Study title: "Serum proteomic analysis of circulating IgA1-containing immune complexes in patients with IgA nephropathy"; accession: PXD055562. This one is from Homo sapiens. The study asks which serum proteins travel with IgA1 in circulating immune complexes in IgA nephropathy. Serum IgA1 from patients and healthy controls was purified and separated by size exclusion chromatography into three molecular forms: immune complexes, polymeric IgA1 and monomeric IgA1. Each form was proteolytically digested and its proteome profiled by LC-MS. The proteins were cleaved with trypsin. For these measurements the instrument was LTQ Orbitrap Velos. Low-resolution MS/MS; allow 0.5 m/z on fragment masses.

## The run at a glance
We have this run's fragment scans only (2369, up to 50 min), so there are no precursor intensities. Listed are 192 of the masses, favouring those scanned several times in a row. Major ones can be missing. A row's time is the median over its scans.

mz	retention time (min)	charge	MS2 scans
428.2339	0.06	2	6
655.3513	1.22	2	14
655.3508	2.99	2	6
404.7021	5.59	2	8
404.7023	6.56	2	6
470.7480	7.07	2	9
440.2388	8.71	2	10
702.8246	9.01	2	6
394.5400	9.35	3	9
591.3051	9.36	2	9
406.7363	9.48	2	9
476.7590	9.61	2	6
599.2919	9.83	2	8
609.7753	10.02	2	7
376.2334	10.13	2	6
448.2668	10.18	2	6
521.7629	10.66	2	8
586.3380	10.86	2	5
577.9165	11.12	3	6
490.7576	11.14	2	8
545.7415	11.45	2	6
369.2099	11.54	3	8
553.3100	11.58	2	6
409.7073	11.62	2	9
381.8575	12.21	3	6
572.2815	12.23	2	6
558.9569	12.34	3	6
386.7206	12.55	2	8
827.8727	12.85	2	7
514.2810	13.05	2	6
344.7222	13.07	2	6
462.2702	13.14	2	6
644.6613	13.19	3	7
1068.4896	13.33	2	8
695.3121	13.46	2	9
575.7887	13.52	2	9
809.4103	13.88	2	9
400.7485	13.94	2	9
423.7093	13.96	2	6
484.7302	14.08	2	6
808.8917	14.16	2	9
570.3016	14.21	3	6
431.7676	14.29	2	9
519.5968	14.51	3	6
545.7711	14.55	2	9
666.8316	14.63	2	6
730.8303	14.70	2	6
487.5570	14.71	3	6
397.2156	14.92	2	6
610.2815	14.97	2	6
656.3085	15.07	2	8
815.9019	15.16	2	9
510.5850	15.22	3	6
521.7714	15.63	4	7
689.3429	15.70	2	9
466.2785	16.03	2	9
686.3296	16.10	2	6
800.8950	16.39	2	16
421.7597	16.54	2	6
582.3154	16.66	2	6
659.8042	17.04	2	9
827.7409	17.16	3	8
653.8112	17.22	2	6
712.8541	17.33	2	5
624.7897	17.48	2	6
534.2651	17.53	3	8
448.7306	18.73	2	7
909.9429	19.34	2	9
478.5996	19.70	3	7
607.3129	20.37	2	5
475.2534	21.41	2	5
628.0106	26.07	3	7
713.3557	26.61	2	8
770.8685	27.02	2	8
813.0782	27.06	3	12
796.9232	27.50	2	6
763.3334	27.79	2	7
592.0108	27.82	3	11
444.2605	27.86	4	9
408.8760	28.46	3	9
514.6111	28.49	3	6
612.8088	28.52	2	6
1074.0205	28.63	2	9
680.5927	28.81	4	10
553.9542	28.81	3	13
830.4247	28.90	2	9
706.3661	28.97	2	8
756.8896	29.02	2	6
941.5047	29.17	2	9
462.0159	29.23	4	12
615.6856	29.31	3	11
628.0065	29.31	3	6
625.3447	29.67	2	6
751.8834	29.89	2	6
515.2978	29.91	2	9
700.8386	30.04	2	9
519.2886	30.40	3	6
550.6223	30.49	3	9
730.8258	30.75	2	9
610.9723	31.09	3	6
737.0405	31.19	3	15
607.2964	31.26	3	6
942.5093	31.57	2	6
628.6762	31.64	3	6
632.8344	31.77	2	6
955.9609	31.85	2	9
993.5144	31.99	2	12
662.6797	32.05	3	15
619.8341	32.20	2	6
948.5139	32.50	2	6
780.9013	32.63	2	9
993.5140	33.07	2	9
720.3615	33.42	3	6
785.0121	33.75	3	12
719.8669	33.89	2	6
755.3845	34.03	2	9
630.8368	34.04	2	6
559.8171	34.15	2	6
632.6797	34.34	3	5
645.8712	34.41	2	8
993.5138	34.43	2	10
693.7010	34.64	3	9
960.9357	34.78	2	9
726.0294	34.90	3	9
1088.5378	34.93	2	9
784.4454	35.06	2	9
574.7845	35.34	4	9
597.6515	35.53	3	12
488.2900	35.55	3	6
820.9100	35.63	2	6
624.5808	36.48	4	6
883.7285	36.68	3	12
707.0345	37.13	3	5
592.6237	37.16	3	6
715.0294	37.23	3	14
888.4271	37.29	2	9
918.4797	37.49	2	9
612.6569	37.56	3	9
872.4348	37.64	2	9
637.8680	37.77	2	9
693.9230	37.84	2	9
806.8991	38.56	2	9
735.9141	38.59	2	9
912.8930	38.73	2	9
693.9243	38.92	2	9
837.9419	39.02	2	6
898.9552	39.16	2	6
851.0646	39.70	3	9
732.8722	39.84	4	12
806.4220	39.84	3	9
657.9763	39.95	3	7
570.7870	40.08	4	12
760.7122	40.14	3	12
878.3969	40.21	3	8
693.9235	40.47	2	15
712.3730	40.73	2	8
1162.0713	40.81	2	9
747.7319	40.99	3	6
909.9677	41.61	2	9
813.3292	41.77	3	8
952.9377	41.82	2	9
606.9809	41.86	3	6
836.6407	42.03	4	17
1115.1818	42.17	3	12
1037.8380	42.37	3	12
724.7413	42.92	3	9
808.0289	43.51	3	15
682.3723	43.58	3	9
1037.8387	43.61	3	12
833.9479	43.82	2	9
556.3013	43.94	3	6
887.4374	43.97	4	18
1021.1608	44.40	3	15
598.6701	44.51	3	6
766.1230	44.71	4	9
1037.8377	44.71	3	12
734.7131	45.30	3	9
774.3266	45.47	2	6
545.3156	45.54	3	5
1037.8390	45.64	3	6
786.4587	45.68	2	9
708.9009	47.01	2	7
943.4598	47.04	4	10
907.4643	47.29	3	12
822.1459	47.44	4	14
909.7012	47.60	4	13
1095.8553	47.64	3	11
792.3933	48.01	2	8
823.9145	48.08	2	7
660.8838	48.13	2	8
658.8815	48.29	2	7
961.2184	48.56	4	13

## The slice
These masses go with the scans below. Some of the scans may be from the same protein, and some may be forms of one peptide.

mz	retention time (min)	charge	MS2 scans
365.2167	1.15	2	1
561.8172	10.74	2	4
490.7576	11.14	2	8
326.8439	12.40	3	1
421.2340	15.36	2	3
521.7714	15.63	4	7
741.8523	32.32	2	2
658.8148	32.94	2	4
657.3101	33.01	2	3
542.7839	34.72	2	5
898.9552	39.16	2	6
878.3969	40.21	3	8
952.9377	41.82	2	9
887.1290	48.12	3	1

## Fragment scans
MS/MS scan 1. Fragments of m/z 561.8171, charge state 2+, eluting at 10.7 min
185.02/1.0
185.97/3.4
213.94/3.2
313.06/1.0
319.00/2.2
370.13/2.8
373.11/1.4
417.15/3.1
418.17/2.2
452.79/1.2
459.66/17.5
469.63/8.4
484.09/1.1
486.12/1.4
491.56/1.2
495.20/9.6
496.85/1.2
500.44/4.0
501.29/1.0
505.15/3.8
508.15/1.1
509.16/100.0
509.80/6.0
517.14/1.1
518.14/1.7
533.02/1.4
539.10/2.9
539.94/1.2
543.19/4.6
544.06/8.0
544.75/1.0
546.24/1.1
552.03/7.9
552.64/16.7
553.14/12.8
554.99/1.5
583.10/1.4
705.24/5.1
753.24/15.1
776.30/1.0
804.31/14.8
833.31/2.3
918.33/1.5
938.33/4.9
Peak labels:
319.00: y3 +NVS
753.24: y7
938.33: y9 +GK
469.63: y9++
505.15: y10++ +A
370.13: b4
705.24: b7 +PTH
804.31: b8 +V
918.33: b9 +N
459.66: b9++
509.16: b10++ +V
213.94: a3
552.64: prec-H2O++
Best hit: LAGKPTHVNVS
Match probability: 0.99
Other possibilities: none found
From: Isoform 1 of Immunoglobulin heavy constant alpha 1 (IGHA1, P01876-1) (or a close relative)

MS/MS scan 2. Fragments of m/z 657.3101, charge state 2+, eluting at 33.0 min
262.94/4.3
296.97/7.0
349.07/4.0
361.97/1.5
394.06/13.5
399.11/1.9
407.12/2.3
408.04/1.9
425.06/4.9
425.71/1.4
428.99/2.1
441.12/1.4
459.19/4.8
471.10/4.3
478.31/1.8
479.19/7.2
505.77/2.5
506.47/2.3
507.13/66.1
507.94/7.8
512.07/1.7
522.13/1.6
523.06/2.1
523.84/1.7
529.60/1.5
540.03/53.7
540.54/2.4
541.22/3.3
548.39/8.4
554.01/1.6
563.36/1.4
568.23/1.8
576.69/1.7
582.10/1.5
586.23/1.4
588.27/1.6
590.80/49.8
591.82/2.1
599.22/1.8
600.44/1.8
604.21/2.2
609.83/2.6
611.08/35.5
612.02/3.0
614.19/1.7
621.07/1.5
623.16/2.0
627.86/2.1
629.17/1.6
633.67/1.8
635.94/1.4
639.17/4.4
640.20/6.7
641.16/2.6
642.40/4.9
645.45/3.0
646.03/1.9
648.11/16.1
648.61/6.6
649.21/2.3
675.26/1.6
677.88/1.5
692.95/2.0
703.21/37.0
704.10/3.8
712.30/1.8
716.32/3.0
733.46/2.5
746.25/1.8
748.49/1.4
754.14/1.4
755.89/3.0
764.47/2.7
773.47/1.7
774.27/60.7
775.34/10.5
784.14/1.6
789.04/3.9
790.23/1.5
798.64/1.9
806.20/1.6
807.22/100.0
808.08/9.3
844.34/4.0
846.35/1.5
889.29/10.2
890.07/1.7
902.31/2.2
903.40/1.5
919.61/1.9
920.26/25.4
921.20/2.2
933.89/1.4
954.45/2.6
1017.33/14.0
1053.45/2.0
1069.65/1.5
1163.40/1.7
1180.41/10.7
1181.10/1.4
Peak labels:
296.97: y2 +YD
425.06: y3 +Q
540.03: y4 +D
611.08: y5 +A
807.22: y7 +PV
920.26: y8 +L
262.94: b2 +YV
394.06: b3 +M
507.13: b4 +L
604.21: b5 +P
703.21: b6 +V
774.27: b7 +A
889.29: b8 +D
1017.33: b9 +Q
1180.41: b10 +Y
523.06: y4-NH3
902.31: y8-H2O
479.19: a4
648.11: prec-H2O++
507.94: b4 iso1
612.02: y5 iso1
704.10: b6 iso1
775.34: b7 iso1
808.08: y7 iso1
903.40: y8-H2O iso1
921.20: y8 iso1
Best hit: YVMLPVADQYD
Match probability: 0.99
Other possibilities: none found
From: Haptoglobin-related protein (HPR, P00739)

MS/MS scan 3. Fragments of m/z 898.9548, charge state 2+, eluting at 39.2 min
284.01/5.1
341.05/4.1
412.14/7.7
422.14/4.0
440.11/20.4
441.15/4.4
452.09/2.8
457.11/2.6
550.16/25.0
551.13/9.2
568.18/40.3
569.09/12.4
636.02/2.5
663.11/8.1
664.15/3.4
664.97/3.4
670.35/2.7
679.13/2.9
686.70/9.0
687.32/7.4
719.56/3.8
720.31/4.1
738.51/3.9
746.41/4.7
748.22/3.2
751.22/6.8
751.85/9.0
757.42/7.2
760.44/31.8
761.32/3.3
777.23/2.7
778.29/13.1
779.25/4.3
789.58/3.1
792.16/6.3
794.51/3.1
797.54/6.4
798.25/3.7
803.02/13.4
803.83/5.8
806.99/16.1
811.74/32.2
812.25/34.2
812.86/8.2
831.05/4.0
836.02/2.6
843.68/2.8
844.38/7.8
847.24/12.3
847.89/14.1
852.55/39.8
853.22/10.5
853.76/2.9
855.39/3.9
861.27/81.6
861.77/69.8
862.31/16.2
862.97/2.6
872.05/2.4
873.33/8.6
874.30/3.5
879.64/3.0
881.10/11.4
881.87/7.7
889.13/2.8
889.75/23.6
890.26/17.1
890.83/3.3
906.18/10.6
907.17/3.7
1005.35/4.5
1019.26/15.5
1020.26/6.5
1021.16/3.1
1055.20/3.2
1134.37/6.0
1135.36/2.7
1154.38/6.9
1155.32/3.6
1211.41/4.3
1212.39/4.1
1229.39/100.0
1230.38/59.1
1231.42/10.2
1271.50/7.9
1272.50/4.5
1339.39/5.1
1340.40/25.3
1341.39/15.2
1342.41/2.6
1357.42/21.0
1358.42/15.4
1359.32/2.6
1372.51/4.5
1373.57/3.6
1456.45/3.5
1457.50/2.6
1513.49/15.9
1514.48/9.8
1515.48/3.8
Peak labels:
663.11: y6
792.16: y7 +E
906.18: y8 +N
1019.26: y9 +L
1229.39: y11 +PI
1357.42: y12 +Q
679.13: y12++
1456.45: y13 +V
1513.49: y14 +G
806.99: y15++ +V
855.39: y16++ +P
284.01: b3 +SPV
341.05: b4 +G
440.11: b5 +V
568.18: b6 +Q
778.29: b8 +PI
1005.35: b10 +LN
1134.37: b11 +E
1271.50: b12 +H
1372.51: b13 +T
686.70: b13++
760.44: b14++ +F
812.25: b15++ +C
861.27: b16++ +V
889.13: y8-NH3
1211.41: y11-H2O
1339.39: y12-H2O
1340.40: y12-NH3
422.14: b5-H2O
550.16: b6-H2O
873.33: b9-H2O
412.14: a5
889.75: prec-H2O++
441.15: b5 iso1
569.09: b6 iso1
664.15: y6 iso1
779.25: b8 iso1
907.17: y8 iso1
1020.26: y9 iso1
1135.36: b11 iso1
1230.38: y11 iso1
1272.50: b12 iso1
1341.39: y12-NH3 iso1
1358.42: y12 iso1
1373.57: b13 iso1
1457.50: y13 iso1
1514.48: y14 iso1
Best hit: SPVGVQPILNEHTFCVG
Match probability: 0.99
Other possibilities: none found
From: Haptoglobin-related protein (HPR, P00739)

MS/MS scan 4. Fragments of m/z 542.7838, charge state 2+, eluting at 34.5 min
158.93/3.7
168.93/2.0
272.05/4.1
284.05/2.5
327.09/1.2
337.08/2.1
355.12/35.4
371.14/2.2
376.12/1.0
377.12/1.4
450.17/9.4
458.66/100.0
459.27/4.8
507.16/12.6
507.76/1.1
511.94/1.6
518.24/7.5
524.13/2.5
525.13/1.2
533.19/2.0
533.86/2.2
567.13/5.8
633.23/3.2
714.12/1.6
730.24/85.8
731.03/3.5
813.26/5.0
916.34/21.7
Peak labels:
371.14: y3 +PVR
730.24: y6 +MVE
916.34: y7 +W
458.66: y7++
507.16: y8++ +P
168.93: b2 +AP
355.12: b3 +W
714.12: b6 +MVE
337.08: b3-H2O
567.13: b5-H2O
327.09: a3
450.17: y7-H2O++ or y7-NH3++
533.86: prec-H2O++
158.93: W immonium
Best hit: APWMVEPVR
Match probability: 0.90
Other possibilities: none found
From: Zinc finger protein 667 (ZNF667, Q5HYK9)

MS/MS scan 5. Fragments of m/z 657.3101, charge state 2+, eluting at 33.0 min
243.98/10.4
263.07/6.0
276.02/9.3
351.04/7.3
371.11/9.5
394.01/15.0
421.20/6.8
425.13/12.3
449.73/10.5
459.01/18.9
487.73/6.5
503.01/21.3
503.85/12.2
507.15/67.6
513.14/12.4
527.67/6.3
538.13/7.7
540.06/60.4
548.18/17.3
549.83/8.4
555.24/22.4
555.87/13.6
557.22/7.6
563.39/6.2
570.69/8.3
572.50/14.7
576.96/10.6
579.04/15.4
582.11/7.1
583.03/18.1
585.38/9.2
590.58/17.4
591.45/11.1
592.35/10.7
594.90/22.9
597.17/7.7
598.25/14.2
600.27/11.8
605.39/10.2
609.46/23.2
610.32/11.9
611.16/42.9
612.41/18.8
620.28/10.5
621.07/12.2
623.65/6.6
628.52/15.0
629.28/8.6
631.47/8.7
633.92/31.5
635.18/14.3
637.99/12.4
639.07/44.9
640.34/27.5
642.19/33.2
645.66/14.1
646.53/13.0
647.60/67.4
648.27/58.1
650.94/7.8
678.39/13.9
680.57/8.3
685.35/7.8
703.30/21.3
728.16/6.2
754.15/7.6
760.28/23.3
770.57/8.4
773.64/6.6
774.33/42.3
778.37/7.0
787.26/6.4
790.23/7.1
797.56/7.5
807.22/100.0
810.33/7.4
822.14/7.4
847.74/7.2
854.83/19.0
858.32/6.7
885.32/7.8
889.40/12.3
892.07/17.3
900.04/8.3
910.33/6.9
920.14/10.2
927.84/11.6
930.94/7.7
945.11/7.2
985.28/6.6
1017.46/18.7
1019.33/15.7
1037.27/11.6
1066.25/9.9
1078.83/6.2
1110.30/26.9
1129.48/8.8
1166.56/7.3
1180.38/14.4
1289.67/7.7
The same precursor as scan 2 and at about the same time. The peaks in common include that scan's b7, b8, b9, b10, y3, y4, y5 and y7.
Peak labels:
425.13: y3 +QYD
540.06: y4 +D
611.16: y5 +A
807.22: y7 +PV
263.07: b2 +YV
394.01: b3 +M
507.15: b4 +L
703.30: b6 +PV
774.33: b7 +A
889.40: b8 +D
1017.46: b9 +Q
1180.38: b10 +Y
790.23: y7-NH3
685.35: b6-H2O
648.27: prec-H2O++
Best hit: YVMLPVADQYD
Match probability: 0.99
Other possibilities: none found
From: Haptoglobin-related protein (HPR, P00739)

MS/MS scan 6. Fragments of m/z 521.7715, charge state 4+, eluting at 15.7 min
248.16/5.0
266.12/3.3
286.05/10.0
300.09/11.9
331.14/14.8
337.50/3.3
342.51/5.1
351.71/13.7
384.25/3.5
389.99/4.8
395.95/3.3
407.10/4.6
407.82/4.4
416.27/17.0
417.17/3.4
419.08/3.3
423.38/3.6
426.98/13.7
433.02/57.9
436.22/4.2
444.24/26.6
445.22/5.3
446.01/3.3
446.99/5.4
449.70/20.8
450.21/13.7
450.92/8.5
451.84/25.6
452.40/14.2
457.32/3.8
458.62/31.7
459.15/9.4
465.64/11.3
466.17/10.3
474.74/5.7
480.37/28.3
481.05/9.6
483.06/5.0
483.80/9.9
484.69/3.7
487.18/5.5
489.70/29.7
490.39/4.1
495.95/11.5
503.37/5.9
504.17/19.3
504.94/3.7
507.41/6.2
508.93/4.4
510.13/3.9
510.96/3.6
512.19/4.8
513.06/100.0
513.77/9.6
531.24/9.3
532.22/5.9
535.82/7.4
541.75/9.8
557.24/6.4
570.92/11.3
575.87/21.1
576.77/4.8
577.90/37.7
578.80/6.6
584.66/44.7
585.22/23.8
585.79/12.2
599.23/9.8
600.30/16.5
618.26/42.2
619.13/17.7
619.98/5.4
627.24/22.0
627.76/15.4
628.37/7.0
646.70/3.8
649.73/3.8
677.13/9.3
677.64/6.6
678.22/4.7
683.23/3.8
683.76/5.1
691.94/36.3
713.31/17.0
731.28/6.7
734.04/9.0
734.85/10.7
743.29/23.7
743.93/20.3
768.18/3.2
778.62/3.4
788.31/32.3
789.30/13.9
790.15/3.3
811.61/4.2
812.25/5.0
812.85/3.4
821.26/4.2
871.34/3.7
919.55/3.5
Peak labels:
444.24: y4
531.24: y5 +S
618.26: y6 +S
731.28: y7 +L
788.31: y8 +G
458.62: y9++ +Q
577.90: y11++ +TH
627.24: y12++ +V
691.94: y13++ +E
743.29: y14++ +C
599.23: b5
300.09: b5++
416.27: b7++ +CE
465.64: b8++ +V
584.66: b10++ +TH
433.02: b11+++ +Q
677.13: b12++ +G
734.04: b13++ +L
600.30: y6-H2O
713.31: y7-H2O
575.87: b10-H2O++
445.22: y4 iso1
619.13: y6 iso1
789.30: y8 iso1
Best hit: HKVYACEVTHQGLSSPVTK
Match probability: 0.99
Other possibilities: none found
From: Immunoglobulin kappa constant (IGKC, P01834) (or a close relative)

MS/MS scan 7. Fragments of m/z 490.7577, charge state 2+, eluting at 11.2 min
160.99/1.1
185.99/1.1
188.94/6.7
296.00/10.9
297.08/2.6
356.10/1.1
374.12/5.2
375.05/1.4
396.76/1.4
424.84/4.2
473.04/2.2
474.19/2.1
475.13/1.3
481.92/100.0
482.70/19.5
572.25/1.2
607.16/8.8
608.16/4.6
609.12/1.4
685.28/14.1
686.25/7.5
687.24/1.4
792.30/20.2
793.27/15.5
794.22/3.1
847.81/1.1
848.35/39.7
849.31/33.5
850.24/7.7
Peak labels:
296.00: y2 +YN
607.16: y5 +PTL
792.30: y7 +GK
188.94: b2 +ST
374.12: b4 +GK
572.25: b6 +PT
685.28: b7 +L
848.35: b8 +Y
424.84: b8++
356.10: b4-H2O
160.99: a2
481.92: prec-H2O++
375.05: b4 iso1
608.16: y5 iso1
686.25: b7 iso1
Best hit: STGKPTLYN
Match probability: 0.98
Other possibilities: none found
From: Immunoglobulin mu heavy chain (P0DOX6)

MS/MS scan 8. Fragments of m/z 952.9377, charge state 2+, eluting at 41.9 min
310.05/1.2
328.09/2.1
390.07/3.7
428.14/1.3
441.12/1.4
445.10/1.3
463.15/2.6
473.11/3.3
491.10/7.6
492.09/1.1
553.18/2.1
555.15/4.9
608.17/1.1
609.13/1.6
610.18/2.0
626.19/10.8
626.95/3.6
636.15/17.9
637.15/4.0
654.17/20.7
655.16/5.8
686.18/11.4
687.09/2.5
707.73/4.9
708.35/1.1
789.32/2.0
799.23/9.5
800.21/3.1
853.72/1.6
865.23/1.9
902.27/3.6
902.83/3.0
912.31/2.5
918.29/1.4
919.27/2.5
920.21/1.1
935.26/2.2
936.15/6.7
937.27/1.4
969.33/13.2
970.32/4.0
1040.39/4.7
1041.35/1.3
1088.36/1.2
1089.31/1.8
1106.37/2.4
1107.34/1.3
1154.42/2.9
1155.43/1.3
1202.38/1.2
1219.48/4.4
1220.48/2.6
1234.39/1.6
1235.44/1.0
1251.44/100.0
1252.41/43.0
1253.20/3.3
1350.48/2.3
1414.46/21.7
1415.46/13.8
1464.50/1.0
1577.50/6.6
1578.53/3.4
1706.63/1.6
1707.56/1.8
Peak labels:
441.12: y3 +YCR
555.15: y4 +N
686.18: y5 +M
799.23: y6 +I
912.31: y7 +L
969.33: y8 +G
1040.39: y9 +A
1154.42: y10 +N
1251.44: y11 +P
1414.46: y12 +Y
707.73: y12++
1577.50: y13 +Y
902.27: y15++ +PE
328.09: b3 +TPE
491.10: b4 +Y
654.17: b5 +Y
865.23: b7 +PN
936.15: b8 +A
1106.37: b10 +GL
1219.48: b11 +I
1350.48: b12 +M
310.05: b3-H2O
473.11: b4-H2O
636.15: b5-H2O
918.29: b8-H2O
919.27: b8-NH3
1088.36: b10-H2O
463.15: a4
626.19: a5 or y11++
492.09: b4 iso1
655.16: b5 iso1
687.09: y5 iso1
800.21: y6 iso1
920.21: b8-NH3 iso1
937.27: b8 iso1
970.32: y8 iso1
1041.35: y9 iso1
1107.34: b10 iso1
1155.43: y10 iso1
1220.48: b11 iso1
1252.41: y11 iso1
1415.46: y12 iso1
1578.53: y13 iso1
Best hit: TPEYYPNAGLIMNYCR
Match probability: 0.99
Other possibilities: none found
From: Apolipoprotein(a) (LPA, P08519)

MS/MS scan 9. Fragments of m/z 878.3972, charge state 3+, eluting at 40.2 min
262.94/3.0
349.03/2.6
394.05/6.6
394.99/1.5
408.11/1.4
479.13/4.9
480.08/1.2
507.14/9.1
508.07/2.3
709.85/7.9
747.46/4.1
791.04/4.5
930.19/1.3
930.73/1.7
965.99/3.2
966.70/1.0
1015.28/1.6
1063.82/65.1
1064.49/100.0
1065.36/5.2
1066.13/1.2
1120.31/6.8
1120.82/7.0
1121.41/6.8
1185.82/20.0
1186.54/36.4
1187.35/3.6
Relative to scan 2, this peptide measures about 1319.56 Da heavier. Recurring here: scan 2's b2, b3 and b4.
Peak labels:
965.99: y17++
1063.82: y19++ +PV
709.85: y19+++
1120.82: y20++ +L
1185.82: y21++ +M
791.04: y21+++
262.94: b2 +YV
394.05: b3 +M
507.14: b4 +L
394.99: b3 iso1
508.07: b4 iso1
Best hit: YVMLPVADQYDCITHYEGSTCPK
Match probability: 0.90
Other possibilities: none found
From: Haptoglobin-related protein (HPR, P00739)

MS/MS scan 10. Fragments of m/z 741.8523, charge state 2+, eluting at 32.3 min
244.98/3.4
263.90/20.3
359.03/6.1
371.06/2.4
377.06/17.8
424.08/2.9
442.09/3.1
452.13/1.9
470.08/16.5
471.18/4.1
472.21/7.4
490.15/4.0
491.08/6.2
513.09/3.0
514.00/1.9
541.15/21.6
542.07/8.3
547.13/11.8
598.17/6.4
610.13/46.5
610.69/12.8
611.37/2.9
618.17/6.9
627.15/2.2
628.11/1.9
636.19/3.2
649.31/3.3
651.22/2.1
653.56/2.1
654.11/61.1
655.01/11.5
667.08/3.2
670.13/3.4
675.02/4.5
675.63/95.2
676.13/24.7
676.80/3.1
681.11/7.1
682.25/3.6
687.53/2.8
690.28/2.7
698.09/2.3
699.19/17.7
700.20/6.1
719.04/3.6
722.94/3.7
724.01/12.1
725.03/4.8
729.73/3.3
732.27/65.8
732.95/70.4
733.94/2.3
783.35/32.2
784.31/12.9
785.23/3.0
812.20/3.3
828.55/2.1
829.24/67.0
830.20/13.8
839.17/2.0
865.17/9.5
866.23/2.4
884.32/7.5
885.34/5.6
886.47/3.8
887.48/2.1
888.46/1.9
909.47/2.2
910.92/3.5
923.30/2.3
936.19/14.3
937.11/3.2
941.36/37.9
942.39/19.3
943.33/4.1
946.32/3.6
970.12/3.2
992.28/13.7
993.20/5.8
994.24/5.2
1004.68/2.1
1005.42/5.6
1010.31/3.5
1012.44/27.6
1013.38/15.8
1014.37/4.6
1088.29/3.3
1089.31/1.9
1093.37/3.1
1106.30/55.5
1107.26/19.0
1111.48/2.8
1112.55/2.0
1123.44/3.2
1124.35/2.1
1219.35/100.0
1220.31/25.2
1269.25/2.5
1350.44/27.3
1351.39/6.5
Compared with scan 8, the neutral mass is about 422.17 Da lighter. Shared peaks include scan 8's b4, b5, b7, b8, b10, b11 and b12. Moved by the same mass: scan 8's y5 to 263.90 (y2 here), y6 to 377.06 (y3 here), y7 to 490.15 (y4 here), y8 to 547.13 (y5 here), y9 to 618.17 (y6 here).
Peak labels:
263.90: y2 +MN
377.06: y3 +I
490.15: y4 +L
547.13: y5 +G
618.17: y6 +A
732.27: y7 +N
829.24: y8 +P
992.28: y9 +Y
491.08: b4
654.11: b5 +Y
865.17: b7 +PN
936.19: b8 +A
1106.30: b10 +GL
1219.35: b11 +I
1350.44: b12 +M
359.03: y3-H2O
812.20: y8-NH3
1088.29: b10-H2O
732.95: prec-H2O++
655.01: b5 iso1
830.20: y8 iso1
866.23: b7 iso1
937.11: b8 iso1
1107.26: b10 iso1
1220.31: b11 iso1
1351.39: b12 iso1
Best hit: TPEYYPNAGLIMN
Match probability: 0.99
Other possibilities: none found
From: Apolipoprotein(a) (LPA, P08519)

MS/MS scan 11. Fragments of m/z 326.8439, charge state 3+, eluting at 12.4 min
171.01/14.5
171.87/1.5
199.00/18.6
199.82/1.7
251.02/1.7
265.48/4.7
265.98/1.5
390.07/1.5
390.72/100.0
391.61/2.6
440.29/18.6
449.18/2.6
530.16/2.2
Peak labels:
530.16: y4
265.48: y4++
390.72: y6++ +LH
440.29: y7++ +V
199.00: b2 +VV
449.18: b4 +LH
171.01: a2
Best hit: VVLHPNYH
Match probability: 0.75
Other possibilities: none found
From: Haptoglobin-related protein (HPR, P00739), if the peptide is right

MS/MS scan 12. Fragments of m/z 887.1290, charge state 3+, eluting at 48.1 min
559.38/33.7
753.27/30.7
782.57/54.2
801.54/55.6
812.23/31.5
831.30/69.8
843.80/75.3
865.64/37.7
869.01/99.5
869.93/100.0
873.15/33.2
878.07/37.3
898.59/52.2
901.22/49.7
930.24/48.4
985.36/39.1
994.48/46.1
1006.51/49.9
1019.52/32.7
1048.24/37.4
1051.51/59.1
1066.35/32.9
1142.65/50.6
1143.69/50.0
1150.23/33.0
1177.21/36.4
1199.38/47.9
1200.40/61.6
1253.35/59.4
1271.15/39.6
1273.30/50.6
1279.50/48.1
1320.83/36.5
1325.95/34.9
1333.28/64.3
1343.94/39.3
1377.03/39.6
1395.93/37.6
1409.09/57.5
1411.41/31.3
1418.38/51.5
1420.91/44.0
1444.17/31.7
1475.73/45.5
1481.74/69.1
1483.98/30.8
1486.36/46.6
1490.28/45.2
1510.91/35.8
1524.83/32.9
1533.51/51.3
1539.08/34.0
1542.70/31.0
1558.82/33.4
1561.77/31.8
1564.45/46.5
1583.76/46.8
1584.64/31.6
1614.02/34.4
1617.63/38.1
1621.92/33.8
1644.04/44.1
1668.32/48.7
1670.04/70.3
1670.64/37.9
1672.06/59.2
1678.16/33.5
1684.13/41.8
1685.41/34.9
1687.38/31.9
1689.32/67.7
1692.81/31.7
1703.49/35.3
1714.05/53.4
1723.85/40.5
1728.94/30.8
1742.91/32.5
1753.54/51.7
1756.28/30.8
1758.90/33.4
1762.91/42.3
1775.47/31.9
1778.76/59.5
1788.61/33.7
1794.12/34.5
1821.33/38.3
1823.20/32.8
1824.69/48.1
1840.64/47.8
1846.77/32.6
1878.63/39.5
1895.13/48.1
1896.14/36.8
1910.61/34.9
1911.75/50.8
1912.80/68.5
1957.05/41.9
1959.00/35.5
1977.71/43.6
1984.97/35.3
Peak labels: -
Best hit: not identified

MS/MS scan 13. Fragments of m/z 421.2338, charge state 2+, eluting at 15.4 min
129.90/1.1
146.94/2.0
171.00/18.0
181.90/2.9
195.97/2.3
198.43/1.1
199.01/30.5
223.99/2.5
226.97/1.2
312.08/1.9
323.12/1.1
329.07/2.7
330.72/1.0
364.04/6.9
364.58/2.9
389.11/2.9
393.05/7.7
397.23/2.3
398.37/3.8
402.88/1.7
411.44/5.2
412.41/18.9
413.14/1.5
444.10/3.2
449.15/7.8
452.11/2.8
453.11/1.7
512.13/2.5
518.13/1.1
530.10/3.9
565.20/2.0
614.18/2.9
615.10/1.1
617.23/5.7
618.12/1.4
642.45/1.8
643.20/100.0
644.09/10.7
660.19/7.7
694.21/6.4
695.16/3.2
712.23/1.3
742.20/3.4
Peak labels:
181.90: y1 +Y
393.05: y3 +PN
530.10: y4 +H
643.20: y5 +L
742.20: y6 +V
199.01: b2 +VV
449.15: b4 +LH
660.19: b6 +PN
512.13: y4-H2O
171.00: a2
412.41: prec-H2O++
644.09: y5 iso1
Best hit: VVLHPNY
Match probability: 0.98
Other possibilities: none found
From: Haptoglobin-related protein (HPR, P00739) (or a close relative)

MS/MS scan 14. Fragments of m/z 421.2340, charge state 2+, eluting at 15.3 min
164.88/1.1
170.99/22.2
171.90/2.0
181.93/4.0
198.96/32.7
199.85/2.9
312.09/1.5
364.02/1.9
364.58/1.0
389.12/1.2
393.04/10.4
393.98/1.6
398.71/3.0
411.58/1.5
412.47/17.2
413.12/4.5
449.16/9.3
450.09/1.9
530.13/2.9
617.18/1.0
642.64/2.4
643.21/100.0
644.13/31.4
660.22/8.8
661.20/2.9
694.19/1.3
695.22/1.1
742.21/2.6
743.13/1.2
The same precursor as scan 13 and at about the same time. Shared peaks include scan 13's b2, b4, b6, y1, y3, y4, y5 and y6.
Peak labels:
181.93: y1 +Y
393.04: y3 +PN
530.13: y4 +H
643.21: y5 +L
742.21: y6 +V
198.96: b2 +VV
449.16: b4 +LH
660.22: b6 +PN
170.99: a2
393.98: y3 iso1
450.09: b4 iso1
644.13: y5 iso1
661.20: b6 iso1
743.13: y6 iso1
Best hit: VVLHPNY
Match probability: 0.99
Other possibilities: none found
From: Haptoglobin-related protein (HPR, P00739) (or a close relative)

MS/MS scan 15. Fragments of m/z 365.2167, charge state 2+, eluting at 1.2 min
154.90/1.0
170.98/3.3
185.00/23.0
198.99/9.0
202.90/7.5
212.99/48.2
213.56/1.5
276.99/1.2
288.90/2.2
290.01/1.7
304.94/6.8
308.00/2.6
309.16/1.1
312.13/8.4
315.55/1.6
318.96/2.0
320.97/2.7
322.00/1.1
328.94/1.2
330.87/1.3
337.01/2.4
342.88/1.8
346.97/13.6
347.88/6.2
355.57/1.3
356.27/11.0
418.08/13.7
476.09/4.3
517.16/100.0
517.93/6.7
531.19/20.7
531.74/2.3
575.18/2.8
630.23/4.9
Peak labels:
202.90: y2 +SP
517.16: y5 +ARS
630.23: y6 +L
212.99: b2 +VL
185.00: a2 or y2-H2O
356.27: prec-H2O++
Best hit: VLARSSP
Match probability: 0.95
Other possibilities: none found
From: Plasma membrane calcium-transporting ATPase 4 (ATP2B4, P23634) (or a close relative)

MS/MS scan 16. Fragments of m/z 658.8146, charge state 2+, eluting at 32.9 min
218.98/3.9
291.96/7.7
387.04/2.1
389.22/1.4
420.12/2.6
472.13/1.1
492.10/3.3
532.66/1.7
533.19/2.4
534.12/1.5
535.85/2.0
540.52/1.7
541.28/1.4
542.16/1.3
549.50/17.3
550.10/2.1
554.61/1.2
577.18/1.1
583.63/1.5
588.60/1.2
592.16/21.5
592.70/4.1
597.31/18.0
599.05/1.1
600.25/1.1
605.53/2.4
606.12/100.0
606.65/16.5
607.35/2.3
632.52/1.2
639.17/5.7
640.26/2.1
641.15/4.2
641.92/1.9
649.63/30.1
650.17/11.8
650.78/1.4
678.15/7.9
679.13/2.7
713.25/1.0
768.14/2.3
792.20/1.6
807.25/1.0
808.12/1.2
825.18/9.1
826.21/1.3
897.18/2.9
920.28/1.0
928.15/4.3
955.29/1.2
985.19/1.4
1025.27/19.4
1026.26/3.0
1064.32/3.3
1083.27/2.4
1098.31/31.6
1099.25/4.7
Peak labels:
218.98: y2 +LS
492.10: y5 +CGL
639.17: y6 +F
768.14: y7 +E
897.18: y8 +E
1025.27: y9 +K
291.96: b2 +YQ
420.12: b3 +K
678.15: b5 +EE
825.18: b6 +F
928.15: b7 +C
1098.31: b9 +GL
549.50: b9++
606.12: b10++ +L
597.31: b10-H2O++
649.63: prec-H2O++
640.26: y6 iso1
679.13: b5 iso1
826.21: b6 iso1
1026.26: y9 iso1
1099.25: b9 iso1
Best hit: YQKEEFCGLLS
Match probability: 0.99
Other possibilities: none found
From: IgGFc-binding protein (FCGBP, Q9Y6R7)

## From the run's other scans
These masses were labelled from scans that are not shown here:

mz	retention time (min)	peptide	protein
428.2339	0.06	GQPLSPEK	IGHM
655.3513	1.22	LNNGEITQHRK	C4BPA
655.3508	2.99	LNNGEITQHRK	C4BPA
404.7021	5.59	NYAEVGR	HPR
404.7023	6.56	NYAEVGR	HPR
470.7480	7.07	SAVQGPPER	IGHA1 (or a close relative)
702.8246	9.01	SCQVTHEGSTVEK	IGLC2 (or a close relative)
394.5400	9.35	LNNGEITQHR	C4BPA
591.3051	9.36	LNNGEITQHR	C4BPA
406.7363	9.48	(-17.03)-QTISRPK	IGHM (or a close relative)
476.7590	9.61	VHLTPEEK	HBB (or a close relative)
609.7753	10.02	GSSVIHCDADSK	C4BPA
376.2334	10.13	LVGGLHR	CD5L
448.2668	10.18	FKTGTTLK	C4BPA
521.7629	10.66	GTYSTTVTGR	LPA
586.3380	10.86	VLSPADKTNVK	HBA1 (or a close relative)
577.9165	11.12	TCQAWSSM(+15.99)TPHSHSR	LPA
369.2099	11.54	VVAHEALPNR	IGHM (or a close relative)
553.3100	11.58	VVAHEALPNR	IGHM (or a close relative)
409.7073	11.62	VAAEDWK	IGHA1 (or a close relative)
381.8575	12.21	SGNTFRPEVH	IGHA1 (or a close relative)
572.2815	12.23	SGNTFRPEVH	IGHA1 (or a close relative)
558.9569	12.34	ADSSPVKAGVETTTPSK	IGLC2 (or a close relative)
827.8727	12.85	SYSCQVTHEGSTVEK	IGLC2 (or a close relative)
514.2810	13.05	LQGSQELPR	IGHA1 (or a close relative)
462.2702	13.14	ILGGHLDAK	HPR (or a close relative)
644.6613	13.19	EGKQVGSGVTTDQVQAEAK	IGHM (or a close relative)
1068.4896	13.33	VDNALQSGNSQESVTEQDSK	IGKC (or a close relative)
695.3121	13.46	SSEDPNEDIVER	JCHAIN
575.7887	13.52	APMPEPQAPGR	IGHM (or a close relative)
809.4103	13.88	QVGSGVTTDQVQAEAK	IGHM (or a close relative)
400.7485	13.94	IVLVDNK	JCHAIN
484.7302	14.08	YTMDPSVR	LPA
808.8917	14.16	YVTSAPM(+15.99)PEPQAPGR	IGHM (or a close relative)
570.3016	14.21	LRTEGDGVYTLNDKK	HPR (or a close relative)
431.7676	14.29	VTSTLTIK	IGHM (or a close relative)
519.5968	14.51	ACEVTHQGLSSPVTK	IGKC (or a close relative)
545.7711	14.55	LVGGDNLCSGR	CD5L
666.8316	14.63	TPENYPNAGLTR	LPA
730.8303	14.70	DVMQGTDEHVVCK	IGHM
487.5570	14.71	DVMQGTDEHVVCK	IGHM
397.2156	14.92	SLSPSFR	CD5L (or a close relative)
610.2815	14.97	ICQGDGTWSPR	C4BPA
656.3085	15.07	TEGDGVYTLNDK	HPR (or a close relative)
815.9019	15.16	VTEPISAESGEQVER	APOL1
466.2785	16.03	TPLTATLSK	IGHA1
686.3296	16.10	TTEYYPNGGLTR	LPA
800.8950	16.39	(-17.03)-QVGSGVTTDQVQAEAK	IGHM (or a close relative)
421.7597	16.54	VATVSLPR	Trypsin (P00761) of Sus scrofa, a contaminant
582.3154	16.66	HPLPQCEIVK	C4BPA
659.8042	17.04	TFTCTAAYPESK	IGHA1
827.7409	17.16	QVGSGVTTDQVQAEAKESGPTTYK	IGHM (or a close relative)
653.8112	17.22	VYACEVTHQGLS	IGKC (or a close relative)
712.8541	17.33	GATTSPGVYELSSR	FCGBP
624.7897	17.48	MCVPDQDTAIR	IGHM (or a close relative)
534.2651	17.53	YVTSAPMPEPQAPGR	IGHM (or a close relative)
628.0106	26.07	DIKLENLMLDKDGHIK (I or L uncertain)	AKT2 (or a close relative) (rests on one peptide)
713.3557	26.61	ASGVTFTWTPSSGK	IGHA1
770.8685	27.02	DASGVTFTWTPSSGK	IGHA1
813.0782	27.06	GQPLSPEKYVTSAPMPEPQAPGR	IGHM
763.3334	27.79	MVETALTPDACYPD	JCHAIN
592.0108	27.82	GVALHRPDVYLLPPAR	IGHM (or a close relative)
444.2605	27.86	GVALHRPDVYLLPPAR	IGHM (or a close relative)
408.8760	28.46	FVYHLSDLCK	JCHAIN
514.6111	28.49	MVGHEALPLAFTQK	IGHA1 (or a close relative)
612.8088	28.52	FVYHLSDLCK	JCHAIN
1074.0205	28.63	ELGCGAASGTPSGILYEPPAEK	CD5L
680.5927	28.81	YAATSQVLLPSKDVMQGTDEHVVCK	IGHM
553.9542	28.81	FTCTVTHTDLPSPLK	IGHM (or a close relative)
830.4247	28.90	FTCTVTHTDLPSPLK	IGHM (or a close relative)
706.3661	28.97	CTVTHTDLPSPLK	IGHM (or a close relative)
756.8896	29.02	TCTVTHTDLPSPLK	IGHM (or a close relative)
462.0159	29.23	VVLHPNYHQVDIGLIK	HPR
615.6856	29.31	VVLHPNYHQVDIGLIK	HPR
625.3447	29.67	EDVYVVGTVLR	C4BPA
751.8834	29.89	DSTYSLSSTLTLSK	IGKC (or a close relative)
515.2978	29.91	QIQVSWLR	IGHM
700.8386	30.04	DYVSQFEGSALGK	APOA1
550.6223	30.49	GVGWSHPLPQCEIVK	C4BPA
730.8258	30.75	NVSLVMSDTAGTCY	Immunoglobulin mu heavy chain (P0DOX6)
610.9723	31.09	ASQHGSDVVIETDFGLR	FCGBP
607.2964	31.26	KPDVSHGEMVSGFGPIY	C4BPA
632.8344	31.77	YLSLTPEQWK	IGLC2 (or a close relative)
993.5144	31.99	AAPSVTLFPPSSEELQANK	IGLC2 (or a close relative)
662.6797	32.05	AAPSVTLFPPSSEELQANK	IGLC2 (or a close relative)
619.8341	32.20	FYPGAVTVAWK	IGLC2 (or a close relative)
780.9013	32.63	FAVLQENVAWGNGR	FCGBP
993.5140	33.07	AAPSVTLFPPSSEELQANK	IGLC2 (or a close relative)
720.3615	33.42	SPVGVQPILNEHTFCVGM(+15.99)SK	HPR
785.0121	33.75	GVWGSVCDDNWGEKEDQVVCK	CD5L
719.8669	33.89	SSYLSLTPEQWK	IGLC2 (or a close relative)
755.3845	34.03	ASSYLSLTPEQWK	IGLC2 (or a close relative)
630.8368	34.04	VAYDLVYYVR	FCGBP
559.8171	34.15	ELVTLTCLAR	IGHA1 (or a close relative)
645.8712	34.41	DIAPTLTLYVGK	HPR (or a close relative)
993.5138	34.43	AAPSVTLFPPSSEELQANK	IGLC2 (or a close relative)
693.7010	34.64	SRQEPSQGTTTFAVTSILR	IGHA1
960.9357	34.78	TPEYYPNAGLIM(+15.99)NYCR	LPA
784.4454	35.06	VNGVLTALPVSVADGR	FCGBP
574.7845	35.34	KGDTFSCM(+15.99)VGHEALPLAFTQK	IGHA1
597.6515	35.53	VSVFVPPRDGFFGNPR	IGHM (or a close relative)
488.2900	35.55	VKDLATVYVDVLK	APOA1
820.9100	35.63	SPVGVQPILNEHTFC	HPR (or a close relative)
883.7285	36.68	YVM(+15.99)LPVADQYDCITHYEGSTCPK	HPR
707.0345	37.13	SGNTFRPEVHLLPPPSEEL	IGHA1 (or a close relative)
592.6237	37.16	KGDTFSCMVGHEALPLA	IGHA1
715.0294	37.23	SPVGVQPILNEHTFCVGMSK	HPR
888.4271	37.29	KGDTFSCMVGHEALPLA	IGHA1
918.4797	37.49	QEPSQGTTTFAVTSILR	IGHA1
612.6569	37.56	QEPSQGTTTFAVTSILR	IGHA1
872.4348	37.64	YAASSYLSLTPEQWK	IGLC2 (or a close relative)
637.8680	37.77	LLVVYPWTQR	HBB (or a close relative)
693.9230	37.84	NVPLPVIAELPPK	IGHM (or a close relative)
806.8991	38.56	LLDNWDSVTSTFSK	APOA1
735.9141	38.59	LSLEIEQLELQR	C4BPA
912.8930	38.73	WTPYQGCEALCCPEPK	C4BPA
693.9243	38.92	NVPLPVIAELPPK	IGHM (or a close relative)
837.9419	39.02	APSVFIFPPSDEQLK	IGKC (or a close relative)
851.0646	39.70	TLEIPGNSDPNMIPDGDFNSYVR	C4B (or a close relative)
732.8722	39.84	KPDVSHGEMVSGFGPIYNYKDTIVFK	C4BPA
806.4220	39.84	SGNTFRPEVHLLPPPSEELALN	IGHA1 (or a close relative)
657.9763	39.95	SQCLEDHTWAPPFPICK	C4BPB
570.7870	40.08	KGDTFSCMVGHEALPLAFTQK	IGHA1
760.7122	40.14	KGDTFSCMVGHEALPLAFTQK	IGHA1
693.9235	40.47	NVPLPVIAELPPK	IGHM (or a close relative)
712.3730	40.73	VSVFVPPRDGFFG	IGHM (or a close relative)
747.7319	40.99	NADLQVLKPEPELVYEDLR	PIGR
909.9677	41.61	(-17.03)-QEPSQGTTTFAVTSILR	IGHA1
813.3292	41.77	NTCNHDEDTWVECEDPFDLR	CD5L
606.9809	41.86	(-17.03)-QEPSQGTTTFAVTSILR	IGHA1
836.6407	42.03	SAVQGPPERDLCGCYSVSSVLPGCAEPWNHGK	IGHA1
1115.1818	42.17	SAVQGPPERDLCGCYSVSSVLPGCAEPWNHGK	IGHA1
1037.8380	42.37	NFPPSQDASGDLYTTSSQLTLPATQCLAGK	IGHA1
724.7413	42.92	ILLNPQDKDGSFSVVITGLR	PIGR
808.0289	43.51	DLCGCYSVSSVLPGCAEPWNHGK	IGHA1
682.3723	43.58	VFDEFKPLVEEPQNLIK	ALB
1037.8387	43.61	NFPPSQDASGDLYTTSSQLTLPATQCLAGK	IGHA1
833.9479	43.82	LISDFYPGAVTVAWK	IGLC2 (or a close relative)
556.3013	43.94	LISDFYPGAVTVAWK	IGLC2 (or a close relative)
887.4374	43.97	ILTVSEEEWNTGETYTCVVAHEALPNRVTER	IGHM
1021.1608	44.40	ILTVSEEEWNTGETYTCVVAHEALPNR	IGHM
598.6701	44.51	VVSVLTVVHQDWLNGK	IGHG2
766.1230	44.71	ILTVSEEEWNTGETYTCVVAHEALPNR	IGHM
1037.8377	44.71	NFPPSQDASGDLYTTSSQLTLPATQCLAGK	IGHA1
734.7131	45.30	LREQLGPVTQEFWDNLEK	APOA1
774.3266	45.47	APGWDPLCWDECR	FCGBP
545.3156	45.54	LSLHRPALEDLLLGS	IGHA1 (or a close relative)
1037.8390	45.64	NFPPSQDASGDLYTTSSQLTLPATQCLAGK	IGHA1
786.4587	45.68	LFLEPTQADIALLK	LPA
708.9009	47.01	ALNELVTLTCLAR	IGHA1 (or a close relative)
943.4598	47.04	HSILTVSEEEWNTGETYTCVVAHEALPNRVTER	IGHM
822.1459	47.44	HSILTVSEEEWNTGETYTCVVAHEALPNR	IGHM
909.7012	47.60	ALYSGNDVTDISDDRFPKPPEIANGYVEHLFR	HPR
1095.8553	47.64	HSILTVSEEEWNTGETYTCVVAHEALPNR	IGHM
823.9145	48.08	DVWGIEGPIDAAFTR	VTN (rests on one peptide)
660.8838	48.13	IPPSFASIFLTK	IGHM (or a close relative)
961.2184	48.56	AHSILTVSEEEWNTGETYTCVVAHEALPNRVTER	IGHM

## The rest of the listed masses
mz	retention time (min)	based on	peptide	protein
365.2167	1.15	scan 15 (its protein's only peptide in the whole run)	VLARSSP	ATP2B4 (or a close relative) (rests on one peptide)
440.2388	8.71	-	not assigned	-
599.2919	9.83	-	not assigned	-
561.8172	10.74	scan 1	LAGKPTHVNVS	IGHA1 (or a close relative)
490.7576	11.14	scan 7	STGKPTLYN	Immunoglobulin mu heavy chain (P0DOX6)
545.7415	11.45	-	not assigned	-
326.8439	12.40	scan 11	VVLHPNYH (uncertain)	HPR, if the peptide is right
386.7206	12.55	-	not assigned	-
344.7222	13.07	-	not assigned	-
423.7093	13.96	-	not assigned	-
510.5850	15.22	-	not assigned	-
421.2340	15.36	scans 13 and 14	VVLHPNY	HPR (or a close relative)
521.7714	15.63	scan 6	HKVYACEVTHQGLSSPVTK	IGKC (or a close relative)
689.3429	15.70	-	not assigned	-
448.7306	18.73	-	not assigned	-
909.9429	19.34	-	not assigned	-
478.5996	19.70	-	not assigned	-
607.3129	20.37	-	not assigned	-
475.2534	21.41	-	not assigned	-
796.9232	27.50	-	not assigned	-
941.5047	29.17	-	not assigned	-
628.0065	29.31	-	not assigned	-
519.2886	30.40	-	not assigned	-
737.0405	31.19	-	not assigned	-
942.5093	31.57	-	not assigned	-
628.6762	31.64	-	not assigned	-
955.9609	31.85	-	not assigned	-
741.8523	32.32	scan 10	TPEYYPNAGLIMN	LPA
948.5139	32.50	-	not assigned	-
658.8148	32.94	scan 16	YQKEEFCGLLS	FCGBP
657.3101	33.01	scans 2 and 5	YVMLPVADQYD	HPR
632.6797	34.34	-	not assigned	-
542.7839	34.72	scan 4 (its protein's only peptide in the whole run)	APWMVEPVR	ZNF667 (rests on one peptide)
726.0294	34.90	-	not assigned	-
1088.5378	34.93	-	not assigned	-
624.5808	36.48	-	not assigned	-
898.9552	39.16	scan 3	SPVGVQPILNEHTFCVG	HPR
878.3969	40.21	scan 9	YVMLPVADQYDCITHYEGSTCPK	HPR
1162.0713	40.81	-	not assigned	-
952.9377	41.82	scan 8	TPEYYPNAGLIMNYCR	LPA
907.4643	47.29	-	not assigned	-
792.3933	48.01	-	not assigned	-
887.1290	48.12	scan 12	not assigned	-
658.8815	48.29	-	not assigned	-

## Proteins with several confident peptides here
- Scans 2, 3, 5, 9, 13 and 14: 4 peptides of Haptoglobin-related protein (HPR, P00739). These scans cover residues 178-184, 240-262 and 268-284 of its 348 residues. 1 of the peptides could also come from a close relative. Scan 11 may belong here too.
- Scans 8 and 10: 2 peptides of Apolipoprotein(a) (LPA, P08519). These scans cover residues 177-192 of its 2040 residues.